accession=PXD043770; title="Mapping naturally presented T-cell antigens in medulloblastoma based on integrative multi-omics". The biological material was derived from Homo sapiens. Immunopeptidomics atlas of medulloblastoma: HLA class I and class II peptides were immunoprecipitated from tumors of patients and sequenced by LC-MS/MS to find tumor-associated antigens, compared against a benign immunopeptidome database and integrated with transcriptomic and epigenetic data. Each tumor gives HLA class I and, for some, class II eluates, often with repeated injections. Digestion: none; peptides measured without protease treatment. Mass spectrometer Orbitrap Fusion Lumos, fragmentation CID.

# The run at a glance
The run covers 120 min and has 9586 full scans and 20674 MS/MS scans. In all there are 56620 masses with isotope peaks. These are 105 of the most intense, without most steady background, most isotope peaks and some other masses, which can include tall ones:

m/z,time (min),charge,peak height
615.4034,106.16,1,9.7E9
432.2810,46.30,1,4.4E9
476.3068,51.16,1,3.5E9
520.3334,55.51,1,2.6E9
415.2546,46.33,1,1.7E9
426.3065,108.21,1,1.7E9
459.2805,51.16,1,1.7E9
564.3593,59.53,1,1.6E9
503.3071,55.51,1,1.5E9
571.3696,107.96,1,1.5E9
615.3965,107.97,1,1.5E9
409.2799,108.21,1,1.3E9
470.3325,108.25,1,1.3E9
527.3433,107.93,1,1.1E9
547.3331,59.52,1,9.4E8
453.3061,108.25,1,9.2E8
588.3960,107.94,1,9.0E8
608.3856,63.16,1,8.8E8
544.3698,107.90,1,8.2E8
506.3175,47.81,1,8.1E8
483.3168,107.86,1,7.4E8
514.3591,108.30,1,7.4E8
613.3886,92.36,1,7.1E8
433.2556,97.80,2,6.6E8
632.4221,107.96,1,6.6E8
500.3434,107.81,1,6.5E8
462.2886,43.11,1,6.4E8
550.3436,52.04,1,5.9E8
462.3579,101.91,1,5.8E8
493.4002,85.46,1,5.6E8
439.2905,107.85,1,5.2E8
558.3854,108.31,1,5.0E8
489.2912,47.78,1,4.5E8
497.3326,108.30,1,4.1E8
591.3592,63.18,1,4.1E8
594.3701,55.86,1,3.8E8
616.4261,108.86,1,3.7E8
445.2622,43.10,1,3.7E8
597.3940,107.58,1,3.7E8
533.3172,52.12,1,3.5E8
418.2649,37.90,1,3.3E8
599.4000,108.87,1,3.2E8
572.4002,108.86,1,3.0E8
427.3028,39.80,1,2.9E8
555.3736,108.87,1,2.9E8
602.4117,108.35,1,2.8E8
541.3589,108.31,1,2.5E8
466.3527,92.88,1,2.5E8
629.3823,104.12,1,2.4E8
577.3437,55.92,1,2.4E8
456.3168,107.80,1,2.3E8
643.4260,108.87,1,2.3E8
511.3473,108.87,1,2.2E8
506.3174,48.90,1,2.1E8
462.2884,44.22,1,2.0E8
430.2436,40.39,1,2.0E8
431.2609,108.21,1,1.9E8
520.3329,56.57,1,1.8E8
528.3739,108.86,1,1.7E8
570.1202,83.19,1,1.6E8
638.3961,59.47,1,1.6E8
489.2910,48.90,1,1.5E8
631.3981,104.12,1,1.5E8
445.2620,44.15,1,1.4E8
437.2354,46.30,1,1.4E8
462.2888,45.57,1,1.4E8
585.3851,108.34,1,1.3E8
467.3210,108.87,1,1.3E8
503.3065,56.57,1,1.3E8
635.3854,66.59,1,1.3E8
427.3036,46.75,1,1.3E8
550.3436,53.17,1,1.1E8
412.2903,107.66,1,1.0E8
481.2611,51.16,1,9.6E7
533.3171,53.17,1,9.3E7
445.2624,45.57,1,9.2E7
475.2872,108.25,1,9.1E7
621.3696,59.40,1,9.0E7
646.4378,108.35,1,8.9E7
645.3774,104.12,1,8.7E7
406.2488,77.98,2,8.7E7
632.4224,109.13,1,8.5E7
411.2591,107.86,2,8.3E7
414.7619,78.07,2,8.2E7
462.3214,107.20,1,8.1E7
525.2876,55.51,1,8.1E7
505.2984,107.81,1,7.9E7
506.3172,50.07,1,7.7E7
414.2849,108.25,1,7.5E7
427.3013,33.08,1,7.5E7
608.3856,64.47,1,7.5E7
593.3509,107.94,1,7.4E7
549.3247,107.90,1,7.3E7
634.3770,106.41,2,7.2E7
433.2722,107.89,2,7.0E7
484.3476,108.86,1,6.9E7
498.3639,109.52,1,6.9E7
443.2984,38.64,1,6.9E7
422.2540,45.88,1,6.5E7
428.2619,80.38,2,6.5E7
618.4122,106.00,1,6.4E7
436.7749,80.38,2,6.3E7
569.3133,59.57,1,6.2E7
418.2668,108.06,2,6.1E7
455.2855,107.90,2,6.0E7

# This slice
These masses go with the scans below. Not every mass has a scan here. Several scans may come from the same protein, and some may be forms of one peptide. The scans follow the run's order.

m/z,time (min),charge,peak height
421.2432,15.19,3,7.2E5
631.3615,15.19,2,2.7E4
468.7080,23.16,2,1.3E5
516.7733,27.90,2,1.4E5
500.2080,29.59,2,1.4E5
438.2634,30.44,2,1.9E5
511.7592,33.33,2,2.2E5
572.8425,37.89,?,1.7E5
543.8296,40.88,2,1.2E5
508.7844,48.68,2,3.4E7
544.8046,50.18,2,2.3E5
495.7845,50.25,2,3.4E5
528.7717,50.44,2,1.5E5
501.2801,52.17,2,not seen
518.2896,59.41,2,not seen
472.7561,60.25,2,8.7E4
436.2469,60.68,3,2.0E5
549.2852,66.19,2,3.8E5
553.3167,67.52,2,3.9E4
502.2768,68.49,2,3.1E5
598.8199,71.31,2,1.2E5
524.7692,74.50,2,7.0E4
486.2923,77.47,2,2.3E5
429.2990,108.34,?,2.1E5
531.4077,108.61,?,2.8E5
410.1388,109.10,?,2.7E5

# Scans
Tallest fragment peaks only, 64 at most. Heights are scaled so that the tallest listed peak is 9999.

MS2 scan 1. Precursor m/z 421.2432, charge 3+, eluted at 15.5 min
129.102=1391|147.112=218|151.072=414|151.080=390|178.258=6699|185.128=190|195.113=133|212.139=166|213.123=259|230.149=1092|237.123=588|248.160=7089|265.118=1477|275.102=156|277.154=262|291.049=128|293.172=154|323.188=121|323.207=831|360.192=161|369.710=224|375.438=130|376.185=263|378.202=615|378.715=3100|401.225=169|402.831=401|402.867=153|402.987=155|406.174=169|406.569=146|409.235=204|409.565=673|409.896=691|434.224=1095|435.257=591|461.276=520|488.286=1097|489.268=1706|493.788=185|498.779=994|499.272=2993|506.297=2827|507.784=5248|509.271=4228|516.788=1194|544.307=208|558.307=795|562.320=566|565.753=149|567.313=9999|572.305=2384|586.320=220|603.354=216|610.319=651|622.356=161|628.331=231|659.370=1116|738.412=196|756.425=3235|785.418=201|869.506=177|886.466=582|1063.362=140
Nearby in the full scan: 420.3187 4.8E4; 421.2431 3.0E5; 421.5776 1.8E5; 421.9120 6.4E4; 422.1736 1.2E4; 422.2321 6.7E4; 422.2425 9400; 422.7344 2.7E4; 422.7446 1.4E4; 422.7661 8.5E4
Best hit: KTYIPPKGETK (confident, 99%)
Source protein: High mobility group protein B1 (HMGB1, P09429) (or a close relative)
Fragment matches: {"y1-H2O": 129.102, "y1": 147.112, "internal-PP": 195.113, "b2-H2O": 212.139, "b2-NH3": 213.123, "b2": 230.149, "internal-TY-CO": 237.123, "y2": 248.160, "internal-TY": 265.118, "internal-YI": 277.154, "b5-H2O 2+": 293.172, "internal-PPK": 323.207, "internal-TYI-H2O": 360.192, "y7-H2O 2+": 369.710, "b3-NH3": 376.185, "internal-TYI": 378.202, "y7 2+": 378.715, "y4": 434.224, "y8 2+": 435.257, "b4-H2O": 488.286, "b4-NH3": 489.268, "b9-H2O 2+": 498.779, "b9-NH3 2+": 499.272, "b4": 506.297, "b9 2+": 507.784, "internal-PPKGE": 509.271, "y9 2+": 516.788, "y5-H2O": 544.307, "b10 2+": 558.307, "y5": 562.320, "y10 2+": 567.313, "b5-NH3": 586.320, "b5": 603.354, "internal-PPKGET": 610.319, "y6": 659.370, "y7-H2O": 738.412, "y7": 756.425, "y8": 869.506}

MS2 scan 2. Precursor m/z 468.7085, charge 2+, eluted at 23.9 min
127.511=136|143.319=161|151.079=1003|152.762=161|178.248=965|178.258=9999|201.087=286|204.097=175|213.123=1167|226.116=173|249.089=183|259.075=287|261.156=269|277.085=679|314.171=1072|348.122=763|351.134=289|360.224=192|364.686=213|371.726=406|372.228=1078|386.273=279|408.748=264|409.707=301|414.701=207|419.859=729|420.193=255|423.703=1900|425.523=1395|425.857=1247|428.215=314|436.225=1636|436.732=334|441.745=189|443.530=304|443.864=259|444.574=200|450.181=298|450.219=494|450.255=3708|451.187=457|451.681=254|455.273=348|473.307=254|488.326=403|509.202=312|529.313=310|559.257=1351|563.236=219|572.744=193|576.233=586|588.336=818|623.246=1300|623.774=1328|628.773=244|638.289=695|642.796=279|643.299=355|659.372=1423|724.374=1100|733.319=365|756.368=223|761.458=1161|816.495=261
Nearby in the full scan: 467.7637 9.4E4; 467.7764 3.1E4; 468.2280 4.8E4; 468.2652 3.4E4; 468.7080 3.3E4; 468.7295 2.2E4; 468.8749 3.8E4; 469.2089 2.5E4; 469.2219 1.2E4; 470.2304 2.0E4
Best hit: AEINGTM(+15.99)NA (probable, 90%)
Source protein: Septin-6 (SEPTIN6, Q14141)
Fragment matches: {"b2": 201.087, "y2": 204.097, "b3": 314.171, "y3": 351.134, "b4": 428.215, "y5": 509.202, "y6": 623.246, "b7": 733.319}
Likely interfering peptide: M(+15.99)EADLKAAA [z=2] - b2 277.085, b3 348.122, y4 360.224, y5 473.307, b5 576.233, y6 588.336, y7 659.372

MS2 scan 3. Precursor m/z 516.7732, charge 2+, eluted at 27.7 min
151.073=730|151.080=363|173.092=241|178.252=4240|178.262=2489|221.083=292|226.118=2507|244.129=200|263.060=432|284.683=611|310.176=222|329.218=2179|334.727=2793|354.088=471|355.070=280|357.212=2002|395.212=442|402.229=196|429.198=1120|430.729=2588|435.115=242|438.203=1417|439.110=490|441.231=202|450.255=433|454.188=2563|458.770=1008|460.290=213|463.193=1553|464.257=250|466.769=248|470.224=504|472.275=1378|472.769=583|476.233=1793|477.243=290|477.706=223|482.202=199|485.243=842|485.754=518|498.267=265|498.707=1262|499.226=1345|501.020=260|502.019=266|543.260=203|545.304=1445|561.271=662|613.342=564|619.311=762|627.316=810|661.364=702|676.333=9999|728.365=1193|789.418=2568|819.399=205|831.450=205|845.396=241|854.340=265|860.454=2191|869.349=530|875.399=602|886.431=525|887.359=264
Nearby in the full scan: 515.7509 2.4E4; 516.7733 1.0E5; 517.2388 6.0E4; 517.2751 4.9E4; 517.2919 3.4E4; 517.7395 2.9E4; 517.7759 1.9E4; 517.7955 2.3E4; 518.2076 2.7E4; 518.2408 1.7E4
Best hit: ATAIGM(+15.99)PVEK (confident, 99%)
Source protein: Major facilitator superfamily domain-containing protein 10 (MFSD10, Q14728)
Fragment matches: {"b2": 173.092, "b3-H2O": 226.118, "b3": 244.129, "a4": 329.218, "b4": 357.212, "y7 2+": 395.212, "y8 2+": 430.729, "y4": 472.275, "b6-H2O": 543.260, "b6": 561.271, "y5": 619.311, "y6": 676.333, "y7": 789.418, "y8": 860.454, "b9": 886.431}

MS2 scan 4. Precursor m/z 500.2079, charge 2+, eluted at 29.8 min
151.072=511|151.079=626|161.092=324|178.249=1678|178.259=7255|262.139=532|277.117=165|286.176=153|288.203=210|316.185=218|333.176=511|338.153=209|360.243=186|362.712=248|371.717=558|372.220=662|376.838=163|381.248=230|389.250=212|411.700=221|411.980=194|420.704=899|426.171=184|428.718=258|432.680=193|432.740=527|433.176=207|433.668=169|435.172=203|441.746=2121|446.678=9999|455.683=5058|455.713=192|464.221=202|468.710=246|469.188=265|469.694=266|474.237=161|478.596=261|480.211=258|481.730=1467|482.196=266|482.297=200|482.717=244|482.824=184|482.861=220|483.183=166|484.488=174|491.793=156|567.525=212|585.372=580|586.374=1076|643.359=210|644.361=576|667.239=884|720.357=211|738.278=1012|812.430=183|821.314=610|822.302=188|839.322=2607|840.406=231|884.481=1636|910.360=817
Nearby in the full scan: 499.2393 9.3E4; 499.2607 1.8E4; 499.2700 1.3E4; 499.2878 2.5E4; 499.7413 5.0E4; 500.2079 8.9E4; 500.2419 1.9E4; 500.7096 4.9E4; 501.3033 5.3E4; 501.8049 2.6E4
Best hit: FENEM(+15.99)ATAA (confident, 99%)
Source protein: Actin, alpha cardiac muscle 1 (ACTC1, P68032) (or a close relative)
Fragment matches: {"y2": 161.092, "y3": 262.139, "b2": 277.117, "y4": 333.176, "y5": 480.211, "b5": 667.239, "b6": 738.278, "b7-H2O": 821.314, "b7-NH3": 822.302, "b7": 839.322, "b8": 910.360}

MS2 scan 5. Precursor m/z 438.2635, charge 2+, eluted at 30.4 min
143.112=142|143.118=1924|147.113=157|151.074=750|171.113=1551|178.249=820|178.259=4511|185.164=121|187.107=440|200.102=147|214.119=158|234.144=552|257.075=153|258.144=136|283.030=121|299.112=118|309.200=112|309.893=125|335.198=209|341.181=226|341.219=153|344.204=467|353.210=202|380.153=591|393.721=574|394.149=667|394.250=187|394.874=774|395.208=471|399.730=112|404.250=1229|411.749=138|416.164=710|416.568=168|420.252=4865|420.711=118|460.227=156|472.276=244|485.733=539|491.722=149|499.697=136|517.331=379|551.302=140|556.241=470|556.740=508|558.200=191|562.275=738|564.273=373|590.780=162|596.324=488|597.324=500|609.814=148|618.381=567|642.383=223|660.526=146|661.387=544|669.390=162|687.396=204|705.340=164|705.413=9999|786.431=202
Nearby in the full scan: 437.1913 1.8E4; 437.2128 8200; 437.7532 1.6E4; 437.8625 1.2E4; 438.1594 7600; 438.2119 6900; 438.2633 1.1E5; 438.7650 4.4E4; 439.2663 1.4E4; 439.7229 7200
Best hit: AVSTLGISK (confident, 99%)
Source protein: Inactive hydroxysteroid dehydrogenase-like protein 1 (HSDL1, Q3SXM5)
Fragment matches: {"a2": 143.118, "y1": 147.113, "b2": 171.113, "internal-VS": 187.107, "y2": 234.144, "b3": 258.144, "b4-H2O": 341.181, "y7-H2O 2+": 344.204, "y7 2+": 353.210, "y4": 404.250, "b5": 472.276, "y5": 517.331, "y6": 618.381, "b7": 642.383, "y7-H2O": 687.396, "y7": 705.413}

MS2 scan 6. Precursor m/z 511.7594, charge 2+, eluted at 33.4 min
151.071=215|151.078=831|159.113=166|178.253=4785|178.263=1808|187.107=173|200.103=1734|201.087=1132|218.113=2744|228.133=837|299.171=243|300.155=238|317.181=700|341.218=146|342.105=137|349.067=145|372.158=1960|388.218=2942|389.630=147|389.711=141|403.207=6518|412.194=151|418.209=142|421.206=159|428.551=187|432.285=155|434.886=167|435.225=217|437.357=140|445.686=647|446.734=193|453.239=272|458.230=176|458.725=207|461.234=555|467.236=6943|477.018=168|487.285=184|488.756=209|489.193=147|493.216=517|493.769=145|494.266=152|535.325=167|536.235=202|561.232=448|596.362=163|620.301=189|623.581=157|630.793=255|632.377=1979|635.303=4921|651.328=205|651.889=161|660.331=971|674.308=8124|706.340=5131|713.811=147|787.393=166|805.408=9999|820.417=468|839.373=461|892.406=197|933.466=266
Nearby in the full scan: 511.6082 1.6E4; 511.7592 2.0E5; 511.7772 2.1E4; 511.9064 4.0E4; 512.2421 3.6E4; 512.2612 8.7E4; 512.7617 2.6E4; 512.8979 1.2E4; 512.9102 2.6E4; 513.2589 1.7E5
Best hit: KEYDVAVQA (confident, 99%)
Source protein: Cohesin subunit SA-2 (STAG2, Q8N3U4)
Fragment matches: {"y2-H2O": 200.103, "y2-NH3": 201.087, "y2": 218.113, "internal-VQ": 228.133, "y3-H2O": 299.171, "y3-NH3": 300.155, "y3": 317.181, "y4": 388.218, "b7 2+": 403.207, "b3": 421.206, "b8-H2O 2+": 458.230, "b8-NH3 2+": 458.725, "b8 2+": 467.236, "y5": 487.285, "b4": 536.235, "b5": 635.303, "b6": 706.340, "b7-H2O": 787.393, "b7": 805.408, "b8": 933.466}

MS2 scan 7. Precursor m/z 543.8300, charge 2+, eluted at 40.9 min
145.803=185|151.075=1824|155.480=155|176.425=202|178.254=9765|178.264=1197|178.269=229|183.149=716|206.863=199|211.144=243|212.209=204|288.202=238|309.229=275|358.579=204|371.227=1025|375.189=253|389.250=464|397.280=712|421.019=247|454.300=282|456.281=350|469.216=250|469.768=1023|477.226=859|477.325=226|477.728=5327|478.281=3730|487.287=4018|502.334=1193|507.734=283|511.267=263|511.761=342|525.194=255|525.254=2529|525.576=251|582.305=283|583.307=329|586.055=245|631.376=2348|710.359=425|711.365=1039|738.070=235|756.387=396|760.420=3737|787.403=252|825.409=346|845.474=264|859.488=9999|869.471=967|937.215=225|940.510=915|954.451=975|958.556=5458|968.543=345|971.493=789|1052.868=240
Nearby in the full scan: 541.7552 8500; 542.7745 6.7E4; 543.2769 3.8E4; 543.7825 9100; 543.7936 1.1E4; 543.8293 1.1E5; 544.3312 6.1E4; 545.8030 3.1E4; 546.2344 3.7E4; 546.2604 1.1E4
Best hit: KVVEELTRI (confident, 99%)
Source protein: DNA damage-binding protein 1 (DDB1, Q16531)
Fragment matches: {"b2-NH3": 211.144, "y2": 288.202, "b3-H2O": 309.229, "y3": 389.250, "b4": 456.281, "b8-NH3 2+": 469.768, "b8 2+": 478.281, "y4": 502.334, "y5": 631.376, "y6": 760.420, "y7": 859.488, "y8": 958.556}

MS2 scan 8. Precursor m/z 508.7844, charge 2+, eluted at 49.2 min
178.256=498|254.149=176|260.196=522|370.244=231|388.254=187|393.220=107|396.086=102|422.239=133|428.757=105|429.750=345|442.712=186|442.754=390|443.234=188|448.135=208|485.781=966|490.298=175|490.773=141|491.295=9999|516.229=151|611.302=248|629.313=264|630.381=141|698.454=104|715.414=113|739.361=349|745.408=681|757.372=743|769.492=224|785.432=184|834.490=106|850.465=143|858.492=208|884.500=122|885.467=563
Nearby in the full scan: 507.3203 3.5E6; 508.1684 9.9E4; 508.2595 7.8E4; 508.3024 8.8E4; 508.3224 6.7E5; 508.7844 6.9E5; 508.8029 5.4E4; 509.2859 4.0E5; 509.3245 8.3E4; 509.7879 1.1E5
Best hit: GTIDEIQKL (confident, 99%)
Source protein: DNA damage-binding protein 1 (DDB1, Q16531)
Fragment matches: {"b3-H2O": 254.149, "y2": 260.196, "y3-H2O": 370.244, "y3": 388.254, "y7 2+": 429.750, "b8 2+": 443.234, "b5": 516.229, "b6-H2O": 611.302, "b6": 629.313, "y5": 630.381, "b7-H2O": 739.361, "y6": 745.408, "b7": 757.372, "y7": 858.492, "b8": 885.467}

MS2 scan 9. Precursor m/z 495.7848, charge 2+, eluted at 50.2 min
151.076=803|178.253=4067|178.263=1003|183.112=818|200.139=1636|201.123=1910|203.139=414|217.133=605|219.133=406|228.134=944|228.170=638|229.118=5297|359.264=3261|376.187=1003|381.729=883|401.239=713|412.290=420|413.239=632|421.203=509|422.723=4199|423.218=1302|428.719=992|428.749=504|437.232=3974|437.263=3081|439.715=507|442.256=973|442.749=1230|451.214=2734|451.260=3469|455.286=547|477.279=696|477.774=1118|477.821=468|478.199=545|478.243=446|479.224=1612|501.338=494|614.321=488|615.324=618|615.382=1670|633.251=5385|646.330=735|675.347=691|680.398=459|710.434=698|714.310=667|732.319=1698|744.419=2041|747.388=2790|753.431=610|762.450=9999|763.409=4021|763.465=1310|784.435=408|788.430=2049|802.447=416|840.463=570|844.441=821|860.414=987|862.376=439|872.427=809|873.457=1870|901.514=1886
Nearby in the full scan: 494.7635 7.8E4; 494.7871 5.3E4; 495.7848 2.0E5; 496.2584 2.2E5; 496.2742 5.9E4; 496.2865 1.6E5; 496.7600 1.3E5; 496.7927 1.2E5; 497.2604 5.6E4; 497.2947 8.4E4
Best hit: VEFNGKLLA (confident, 99%)
Source protein: DNA damage-binding protein 1 (DDB1, Q16531)
Fragment matches: {"a2": 201.123, "y2": 203.139, "b2": 229.118, "b3": 376.187, "y7 2+": 381.729, "internal-GKLL": 412.290, "b8-H2O 2+": 442.256, "b8-NH3 2+": 442.749, "b8 2+": 451.260, "y5": 501.338, "y6": 615.382, "b6": 675.347, "y7": 762.450, "b7": 788.430, "b8": 901.514}
Likely interfering peptide: FPGSEDVKL [z=2] - y3 359.264, b6 633.251, b7 732.319, y7 747.388, y8 844.441, b8 860.414

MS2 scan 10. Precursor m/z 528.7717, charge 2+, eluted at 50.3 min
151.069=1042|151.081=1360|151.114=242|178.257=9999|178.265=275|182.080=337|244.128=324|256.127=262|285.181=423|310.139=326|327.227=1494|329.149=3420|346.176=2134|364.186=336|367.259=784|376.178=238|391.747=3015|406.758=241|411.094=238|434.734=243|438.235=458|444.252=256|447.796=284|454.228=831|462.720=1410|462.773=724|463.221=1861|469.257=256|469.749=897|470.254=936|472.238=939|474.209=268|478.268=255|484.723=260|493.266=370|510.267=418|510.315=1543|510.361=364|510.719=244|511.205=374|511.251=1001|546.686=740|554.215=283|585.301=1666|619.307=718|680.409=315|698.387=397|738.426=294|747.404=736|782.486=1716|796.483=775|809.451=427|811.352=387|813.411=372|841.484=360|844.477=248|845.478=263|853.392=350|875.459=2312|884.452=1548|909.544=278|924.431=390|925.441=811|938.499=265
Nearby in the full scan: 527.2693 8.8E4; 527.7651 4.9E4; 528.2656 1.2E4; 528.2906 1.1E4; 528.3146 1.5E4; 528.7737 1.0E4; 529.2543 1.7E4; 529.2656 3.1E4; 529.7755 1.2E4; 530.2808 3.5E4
Best hit: TAADIFKQY (confident, 99%)
Source protein: Cohesin subunit SA-2 (STAG2, Q8N3U4)
Fragment matches: {"y1": 182.080, "b3": 244.128, "y2": 310.139, "y3": 438.235, "b5-H2O": 454.228, "b5": 472.238, "y4": 585.301, "b6": 619.307, "y5": 698.387, "b7": 747.404, "y6": 813.411, "b8": 875.459, "y7": 884.452}

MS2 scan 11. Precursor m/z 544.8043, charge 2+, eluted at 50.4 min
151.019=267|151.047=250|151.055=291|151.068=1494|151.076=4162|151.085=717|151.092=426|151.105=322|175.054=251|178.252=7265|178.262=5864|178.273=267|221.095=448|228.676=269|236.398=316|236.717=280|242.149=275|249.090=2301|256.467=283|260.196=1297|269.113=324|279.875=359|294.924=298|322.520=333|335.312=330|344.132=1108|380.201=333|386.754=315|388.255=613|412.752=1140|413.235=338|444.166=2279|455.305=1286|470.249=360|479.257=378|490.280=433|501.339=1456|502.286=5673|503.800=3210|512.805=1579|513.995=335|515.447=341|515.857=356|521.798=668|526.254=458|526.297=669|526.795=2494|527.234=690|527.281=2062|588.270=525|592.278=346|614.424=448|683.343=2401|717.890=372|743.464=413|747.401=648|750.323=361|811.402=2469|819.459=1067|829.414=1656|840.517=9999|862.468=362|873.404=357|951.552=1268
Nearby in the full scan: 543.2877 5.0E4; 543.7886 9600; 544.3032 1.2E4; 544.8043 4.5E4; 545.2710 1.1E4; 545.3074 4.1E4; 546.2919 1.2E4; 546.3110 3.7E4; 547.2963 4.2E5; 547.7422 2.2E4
Best hit: M(+15.99)TPEIIQKL (confident, 99%)
Source protein: Pre-mRNA-processing factor 19 (PRPF19, Q9UMS4)
Fragment matches: {"a2": 221.095, "b2": 249.090, "y2": 260.196, "y3": 388.255, "b8-H2O 2+": 470.249, "b8 2+": 479.257, "y4": 501.339, "precursor-CH4SO 2+": 512.805, "b5": 588.270, "y5": 614.424, "b6-H2O": 683.343, "y6": 743.464, "b7-H2O": 811.402, "b7": 829.414, "y7": 840.517}

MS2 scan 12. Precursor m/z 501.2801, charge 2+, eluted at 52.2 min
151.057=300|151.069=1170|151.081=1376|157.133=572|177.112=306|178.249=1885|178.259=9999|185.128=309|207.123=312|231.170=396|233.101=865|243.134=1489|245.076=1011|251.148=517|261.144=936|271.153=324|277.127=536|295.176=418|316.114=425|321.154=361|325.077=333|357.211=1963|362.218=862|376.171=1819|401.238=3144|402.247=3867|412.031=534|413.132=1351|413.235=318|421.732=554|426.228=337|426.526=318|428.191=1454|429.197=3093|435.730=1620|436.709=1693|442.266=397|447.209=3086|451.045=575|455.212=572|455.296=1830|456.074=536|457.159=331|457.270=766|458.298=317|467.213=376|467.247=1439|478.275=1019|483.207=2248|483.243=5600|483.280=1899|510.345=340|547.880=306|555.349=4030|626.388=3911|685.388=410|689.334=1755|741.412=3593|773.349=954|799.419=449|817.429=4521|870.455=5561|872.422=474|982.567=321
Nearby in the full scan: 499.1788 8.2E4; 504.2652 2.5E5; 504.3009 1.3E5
Best hit: ALKELADEL (confident, 99%)
Source protein: E3 ubiquitin-protein ligase TRIM58 (TRIM58, Q8NG06)
Fragment matches: {"a2": 157.133, "b2": 185.128, "y2-H2O": 243.134, "y2": 261.144, "internal-ADE": 316.114, "y3": 376.171, "y4-H2O": 429.197, "b8 2+": 435.730, "b4": 442.266, "y4": 447.209, "b5": 555.349, "b6": 626.388, "y6": 689.334, "b7": 741.412, "y7-H2O": 799.419, "y7": 817.429, "b8": 870.455}

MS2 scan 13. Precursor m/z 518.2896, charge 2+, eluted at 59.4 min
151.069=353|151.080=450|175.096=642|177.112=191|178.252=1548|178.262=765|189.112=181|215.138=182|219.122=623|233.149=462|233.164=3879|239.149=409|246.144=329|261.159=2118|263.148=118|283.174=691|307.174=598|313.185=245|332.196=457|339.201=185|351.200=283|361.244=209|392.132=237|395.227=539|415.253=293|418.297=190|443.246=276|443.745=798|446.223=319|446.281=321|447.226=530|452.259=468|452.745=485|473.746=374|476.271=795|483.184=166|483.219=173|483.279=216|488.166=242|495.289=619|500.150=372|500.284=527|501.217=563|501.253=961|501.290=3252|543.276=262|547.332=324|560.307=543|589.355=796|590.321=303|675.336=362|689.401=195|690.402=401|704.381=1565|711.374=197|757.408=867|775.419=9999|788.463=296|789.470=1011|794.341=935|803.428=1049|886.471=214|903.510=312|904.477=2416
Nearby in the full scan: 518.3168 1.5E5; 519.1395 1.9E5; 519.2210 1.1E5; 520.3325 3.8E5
Best hit: FIADLDKTL (confident, 99%)
Source protein: Regulator of cell cycle RGCC (RGCC, Q9H4X1)
Fragment matches: {"y2-H2O": 215.138, "y2": 233.149, "a2": 233.164, "b2": 261.159, "b3": 332.196, "y3": 361.244, "b4": 447.226, "b8 2+": 452.745, "y4": 476.271, "b5": 560.307, "y5": 589.355, "b6": 675.336, "y6": 704.381, "y7-H2O": 757.408, "y7": 775.419, "b7": 803.428, "b8-H2O": 886.471, "b8": 904.477}

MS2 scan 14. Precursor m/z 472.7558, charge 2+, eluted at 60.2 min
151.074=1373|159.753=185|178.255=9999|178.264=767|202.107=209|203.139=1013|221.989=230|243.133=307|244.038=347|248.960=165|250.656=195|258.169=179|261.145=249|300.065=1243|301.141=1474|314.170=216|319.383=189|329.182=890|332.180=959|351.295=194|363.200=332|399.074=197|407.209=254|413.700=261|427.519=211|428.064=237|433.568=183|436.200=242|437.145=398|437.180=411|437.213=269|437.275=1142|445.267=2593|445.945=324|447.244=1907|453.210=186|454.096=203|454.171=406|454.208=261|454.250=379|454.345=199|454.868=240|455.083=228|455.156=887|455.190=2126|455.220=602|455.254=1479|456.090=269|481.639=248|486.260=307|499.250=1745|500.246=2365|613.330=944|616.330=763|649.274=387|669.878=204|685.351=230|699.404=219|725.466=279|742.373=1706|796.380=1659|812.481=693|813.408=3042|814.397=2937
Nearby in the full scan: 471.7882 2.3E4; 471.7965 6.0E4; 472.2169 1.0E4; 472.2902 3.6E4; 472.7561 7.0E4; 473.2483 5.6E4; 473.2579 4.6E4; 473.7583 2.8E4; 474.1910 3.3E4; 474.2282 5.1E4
Best hit: SQIGNLEAL (confident, 98%)
Source protein: DISP complex protein LRCH3 (LRCH3, Q96II8)
Fragment matches: {"y2": 203.139, "y3-H2O": 314.170, "b3": 329.182, "y3": 332.180, "y4": 445.267, "b5": 500.246, "b6": 613.330, "y6": 616.330, "b7": 742.373, "b8-NH3": 796.380, "b8": 813.408}
Likely interfering peptide: EANAISVEL [z=2] - y2 261.145, y4 447.244, b5 499.250, b7 685.351, b8 814.397

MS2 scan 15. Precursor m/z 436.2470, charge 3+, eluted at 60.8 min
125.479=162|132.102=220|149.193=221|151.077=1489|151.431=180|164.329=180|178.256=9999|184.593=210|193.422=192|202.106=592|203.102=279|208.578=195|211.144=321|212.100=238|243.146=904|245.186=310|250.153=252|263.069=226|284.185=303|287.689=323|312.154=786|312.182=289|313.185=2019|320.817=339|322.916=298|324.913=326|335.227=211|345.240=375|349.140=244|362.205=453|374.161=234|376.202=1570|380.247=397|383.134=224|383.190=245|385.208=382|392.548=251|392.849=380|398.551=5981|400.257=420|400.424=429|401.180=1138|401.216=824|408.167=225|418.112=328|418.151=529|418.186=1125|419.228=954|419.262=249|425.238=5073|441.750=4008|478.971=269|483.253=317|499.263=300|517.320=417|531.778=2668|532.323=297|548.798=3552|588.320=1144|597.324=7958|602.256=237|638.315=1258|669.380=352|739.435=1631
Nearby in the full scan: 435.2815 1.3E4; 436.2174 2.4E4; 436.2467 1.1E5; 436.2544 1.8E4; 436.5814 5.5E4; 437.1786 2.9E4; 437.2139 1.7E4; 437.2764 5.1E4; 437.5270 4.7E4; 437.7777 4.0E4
Best hit: LPVDWRGTHLL (confident, 99%)
Source protein: Equilibrative nucleoside transporter 4 (SLC29A4, Q7RTT9)
Fragment matches: {"y1": 132.102, "b2": 211.144, "y2": 245.186, "internal-PVD": 312.154, "y10 3+": 398.551, "internal-VDW": 401.180, "b4": 425.238, "y7 2+": 441.750, "y8 2+": 499.263, "b9 2+": 531.778, "y9 2+": 548.798, "b10 2+": 588.320, "y10 2+": 597.324}

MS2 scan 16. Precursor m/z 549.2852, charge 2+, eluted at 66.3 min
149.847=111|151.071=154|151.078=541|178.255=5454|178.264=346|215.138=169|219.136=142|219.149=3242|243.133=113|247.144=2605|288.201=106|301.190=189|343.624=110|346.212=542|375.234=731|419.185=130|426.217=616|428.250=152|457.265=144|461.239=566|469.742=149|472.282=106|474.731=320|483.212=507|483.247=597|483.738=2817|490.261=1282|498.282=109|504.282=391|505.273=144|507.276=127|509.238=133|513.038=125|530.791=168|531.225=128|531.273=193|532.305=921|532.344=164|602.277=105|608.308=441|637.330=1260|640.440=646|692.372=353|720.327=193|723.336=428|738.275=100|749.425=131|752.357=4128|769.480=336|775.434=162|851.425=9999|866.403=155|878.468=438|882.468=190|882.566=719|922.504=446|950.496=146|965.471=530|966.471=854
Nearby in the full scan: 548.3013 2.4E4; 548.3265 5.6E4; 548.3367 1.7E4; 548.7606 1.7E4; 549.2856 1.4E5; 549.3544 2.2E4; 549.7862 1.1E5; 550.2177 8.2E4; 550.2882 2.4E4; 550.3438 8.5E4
Best hit: FVVDFDSRL (confident, 99%)
Source protein: Zinc finger protein ZFPM2 (ZFPM2, Q8WW38)
Fragment matches: {"a2": 219.149, "b2": 247.144, "y2": 288.201, "b3": 346.212, "y3": 375.234, "y7 2+": 426.217, "b4": 461.239, "b8-H2O 2+": 474.731, "b8 2+": 483.738, "y4": 490.261, "b5": 608.308, "y5": 637.330, "b6": 723.336, "y6": 752.357, "y7": 851.425, "y8": 950.496, "b8": 966.471}

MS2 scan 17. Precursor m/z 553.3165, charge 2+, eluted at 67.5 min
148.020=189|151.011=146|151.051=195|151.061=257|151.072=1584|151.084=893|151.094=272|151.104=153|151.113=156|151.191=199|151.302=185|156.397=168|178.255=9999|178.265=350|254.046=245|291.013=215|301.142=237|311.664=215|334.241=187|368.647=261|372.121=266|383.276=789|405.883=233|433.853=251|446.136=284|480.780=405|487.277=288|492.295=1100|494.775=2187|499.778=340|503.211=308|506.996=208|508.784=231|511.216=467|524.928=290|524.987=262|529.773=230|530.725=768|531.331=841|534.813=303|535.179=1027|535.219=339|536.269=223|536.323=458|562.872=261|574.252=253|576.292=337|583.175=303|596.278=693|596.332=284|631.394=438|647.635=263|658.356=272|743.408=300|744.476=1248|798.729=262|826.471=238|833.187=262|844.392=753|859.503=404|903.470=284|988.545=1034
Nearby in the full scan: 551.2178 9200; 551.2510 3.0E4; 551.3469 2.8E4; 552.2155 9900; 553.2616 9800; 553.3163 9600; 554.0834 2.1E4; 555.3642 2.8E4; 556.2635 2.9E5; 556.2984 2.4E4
Best hit: RIIFTLDEV (confident, 99%)
Source protein: Phosphorylase b kinase regulatory subunit alpha, liver isoform (PHKA2, P46019)
Fragment matches: {"b3": 383.276, "b8 2+": 494.775, "y5": 576.292, "b5": 631.394, "b6": 744.476, "b7": 859.503, "b8": 988.545}

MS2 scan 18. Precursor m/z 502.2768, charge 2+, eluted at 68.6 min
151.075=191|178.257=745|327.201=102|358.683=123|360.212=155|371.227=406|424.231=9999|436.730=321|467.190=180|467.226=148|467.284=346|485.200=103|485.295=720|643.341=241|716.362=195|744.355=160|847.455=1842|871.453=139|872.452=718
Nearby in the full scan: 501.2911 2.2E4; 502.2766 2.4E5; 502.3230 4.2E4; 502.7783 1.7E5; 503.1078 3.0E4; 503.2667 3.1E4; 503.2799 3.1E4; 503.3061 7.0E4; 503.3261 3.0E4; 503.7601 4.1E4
Best hit: GVPDDIFKL (probable, 90%)
Source protein: Protein flightless-1 homolog (FLII, Q13045)
Fragment matches: {"y7 2+": 424.231, "b8 2+": 436.730, "a7": 716.362, "b7": 744.355, "y7": 847.455, "b8": 872.452}

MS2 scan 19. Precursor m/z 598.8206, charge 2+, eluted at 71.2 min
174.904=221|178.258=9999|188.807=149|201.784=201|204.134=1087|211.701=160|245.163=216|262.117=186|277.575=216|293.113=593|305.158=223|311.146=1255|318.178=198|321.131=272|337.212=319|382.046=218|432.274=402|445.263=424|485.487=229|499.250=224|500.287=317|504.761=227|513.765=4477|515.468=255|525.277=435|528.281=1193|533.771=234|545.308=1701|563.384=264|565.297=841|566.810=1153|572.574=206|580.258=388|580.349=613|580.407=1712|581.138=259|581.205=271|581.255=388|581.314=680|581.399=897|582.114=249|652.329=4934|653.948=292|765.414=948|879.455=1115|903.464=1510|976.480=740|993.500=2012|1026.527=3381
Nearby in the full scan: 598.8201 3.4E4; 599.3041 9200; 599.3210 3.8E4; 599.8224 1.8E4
Best hit: AVFNLSDFVGK (confident, 99%)
Source protein: Equilibrative nucleoside transporter 4 (SLC29A4, Q7RTT9)
Fragment matches: {"y2": 204.134, "internal-FN": 262.117, "b3": 318.178, "y9-H2O 2+": 504.761, "y9 2+": 513.765, "b5-NH3": 528.281, "b5": 545.308, "y5": 565.297, "y6": 652.329, "y7": 765.414, "y8": 879.455, "b9-NH3": 976.480, "b9": 993.500, "y9": 1026.527}

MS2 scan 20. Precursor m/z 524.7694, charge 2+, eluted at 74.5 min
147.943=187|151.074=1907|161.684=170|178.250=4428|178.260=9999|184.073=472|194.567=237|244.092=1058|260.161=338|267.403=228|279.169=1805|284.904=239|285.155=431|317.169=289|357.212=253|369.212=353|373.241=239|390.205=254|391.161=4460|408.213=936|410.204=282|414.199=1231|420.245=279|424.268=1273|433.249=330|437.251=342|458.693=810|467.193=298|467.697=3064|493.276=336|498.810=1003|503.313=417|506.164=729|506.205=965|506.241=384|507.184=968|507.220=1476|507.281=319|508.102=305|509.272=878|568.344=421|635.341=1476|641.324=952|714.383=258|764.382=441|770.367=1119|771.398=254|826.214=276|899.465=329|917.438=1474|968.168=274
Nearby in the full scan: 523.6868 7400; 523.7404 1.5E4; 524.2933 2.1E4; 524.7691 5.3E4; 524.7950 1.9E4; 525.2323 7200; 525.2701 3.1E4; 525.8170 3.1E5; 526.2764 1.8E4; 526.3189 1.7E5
Best hit: GQVELNEFL (confident, 99%)
Source protein: Glycerol-3-phosphate dehydrogenase, mitochondrial (GPD2, P43304)
Fragment matches: {"y2": 279.169, "b3": 285.155, "y3-H2O": 390.205, "internal-NEF": 391.161, "y3": 408.213, "b4": 414.199, "b5-H2O": 509.272, "y5": 635.341, "b6": 641.324, "y6": 764.382, "b7": 770.367, "b8": 917.438}

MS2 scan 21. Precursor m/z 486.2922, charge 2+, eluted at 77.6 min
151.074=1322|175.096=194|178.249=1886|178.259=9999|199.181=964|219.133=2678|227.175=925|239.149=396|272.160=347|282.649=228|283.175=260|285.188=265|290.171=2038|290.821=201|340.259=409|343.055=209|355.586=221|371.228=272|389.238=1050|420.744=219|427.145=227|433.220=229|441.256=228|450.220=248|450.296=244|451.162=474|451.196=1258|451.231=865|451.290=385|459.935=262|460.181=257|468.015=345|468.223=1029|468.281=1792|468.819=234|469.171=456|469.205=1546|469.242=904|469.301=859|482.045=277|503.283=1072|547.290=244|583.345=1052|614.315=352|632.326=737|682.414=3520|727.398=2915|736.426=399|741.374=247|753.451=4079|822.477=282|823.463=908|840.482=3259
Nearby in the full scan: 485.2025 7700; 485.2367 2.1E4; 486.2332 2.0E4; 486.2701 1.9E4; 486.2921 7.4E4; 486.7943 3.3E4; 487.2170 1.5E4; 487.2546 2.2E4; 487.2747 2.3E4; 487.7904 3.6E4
Best hit: LLIENVASL (confident, 99%)
Source protein: Glutathione peroxidase 1 (GPX1, P07203)
Fragment matches: {"a2": 199.181, "y2": 219.133, "b2": 227.175, "y3-H2O": 272.160, "y3": 290.171, "b3": 340.259, "y4-H2O": 371.228, "y4": 389.238, "b4-H2O": 451.290, "b4": 469.301, "y5": 503.283, "b5": 583.345, "y6-H2O": 614.315, "y6": 632.326, "b6": 682.414, "y7-H2O": 727.398, "b7-NH3": 736.426, "b7": 753.451, "b8-H2O": 822.477, "b8-NH3": 823.463, "b8": 840.482}

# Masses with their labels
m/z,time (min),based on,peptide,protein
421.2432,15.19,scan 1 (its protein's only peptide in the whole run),KTYIPPKGETK,HMGB1 (or a close relative) (rests on one peptide)
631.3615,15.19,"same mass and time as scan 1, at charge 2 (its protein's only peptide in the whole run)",KTYIPPKGETK,HMGB1 (or a close relative) (rests on one peptide)
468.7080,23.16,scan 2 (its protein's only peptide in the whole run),AEINGTM(+15.99)NA,SEPTIN6 (rests on one peptide)
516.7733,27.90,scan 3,ATAIGM(+15.99)PVEK,MFSD10
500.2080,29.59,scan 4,FENEM(+15.99)ATAA,ACTC1 (or a close relative)
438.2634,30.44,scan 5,AVSTLGISK,HSDL1
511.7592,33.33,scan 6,KEYDVAVQA,STAG2
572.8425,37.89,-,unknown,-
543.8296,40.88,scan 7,KVVEELTRI,DDB1
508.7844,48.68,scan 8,GTIDEIQKL,DDB1
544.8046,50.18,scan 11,M(+15.99)TPEIIQKL,PRPF19
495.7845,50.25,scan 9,VEFNGKLLA,DDB1
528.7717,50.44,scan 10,TAADIFKQY,STAG2
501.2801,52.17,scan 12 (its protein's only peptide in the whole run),ALKELADEL,TRIM58 (rests on one peptide)
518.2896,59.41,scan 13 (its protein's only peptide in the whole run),FIADLDKTL,RGCC (rests on one peptide)
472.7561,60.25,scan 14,SQIGNLEAL,LRCH3
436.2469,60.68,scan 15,LPVDWRGTHLL,SLC29A4
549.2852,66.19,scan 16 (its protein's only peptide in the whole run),FVVDFDSRL,ZFPM2 (rests on one peptide)
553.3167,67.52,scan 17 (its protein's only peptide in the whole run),RIIFTLDEV,PHKA2 (rests on one peptide)
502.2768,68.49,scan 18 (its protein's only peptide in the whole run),GVPDDIFKL,FLII (rests on one peptide)
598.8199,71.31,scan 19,AVFNLSDFVGK,SLC29A4
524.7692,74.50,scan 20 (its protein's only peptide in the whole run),GQVELNEFL,GPD2 (rests on one peptide)
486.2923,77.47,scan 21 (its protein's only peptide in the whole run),LLIENVASL,GPX1 (rests on one peptide)
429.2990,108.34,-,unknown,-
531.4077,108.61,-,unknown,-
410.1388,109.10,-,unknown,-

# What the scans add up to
- Scans 6 and 10: 2 peptides of Cohesin subunit SA-2 (STAG2, Q8N3U4). These scans cover residues 382-390 and 881-889 of its 1231 residues.
- Scans 7, 8 and 9: 3 peptides of DNA damage-binding protein 1 (DDB1, Q16531). These scans cover residues 702-710, 874-882 and 1131-1139 of its 1140 residues.
- Scans 15 and 19: 2 peptides of Equilibrative nucleoside transporter 4 (SLC29A4, Q7RTT9). These scans cover residues 393-403 and 408-418 of its 530 residues.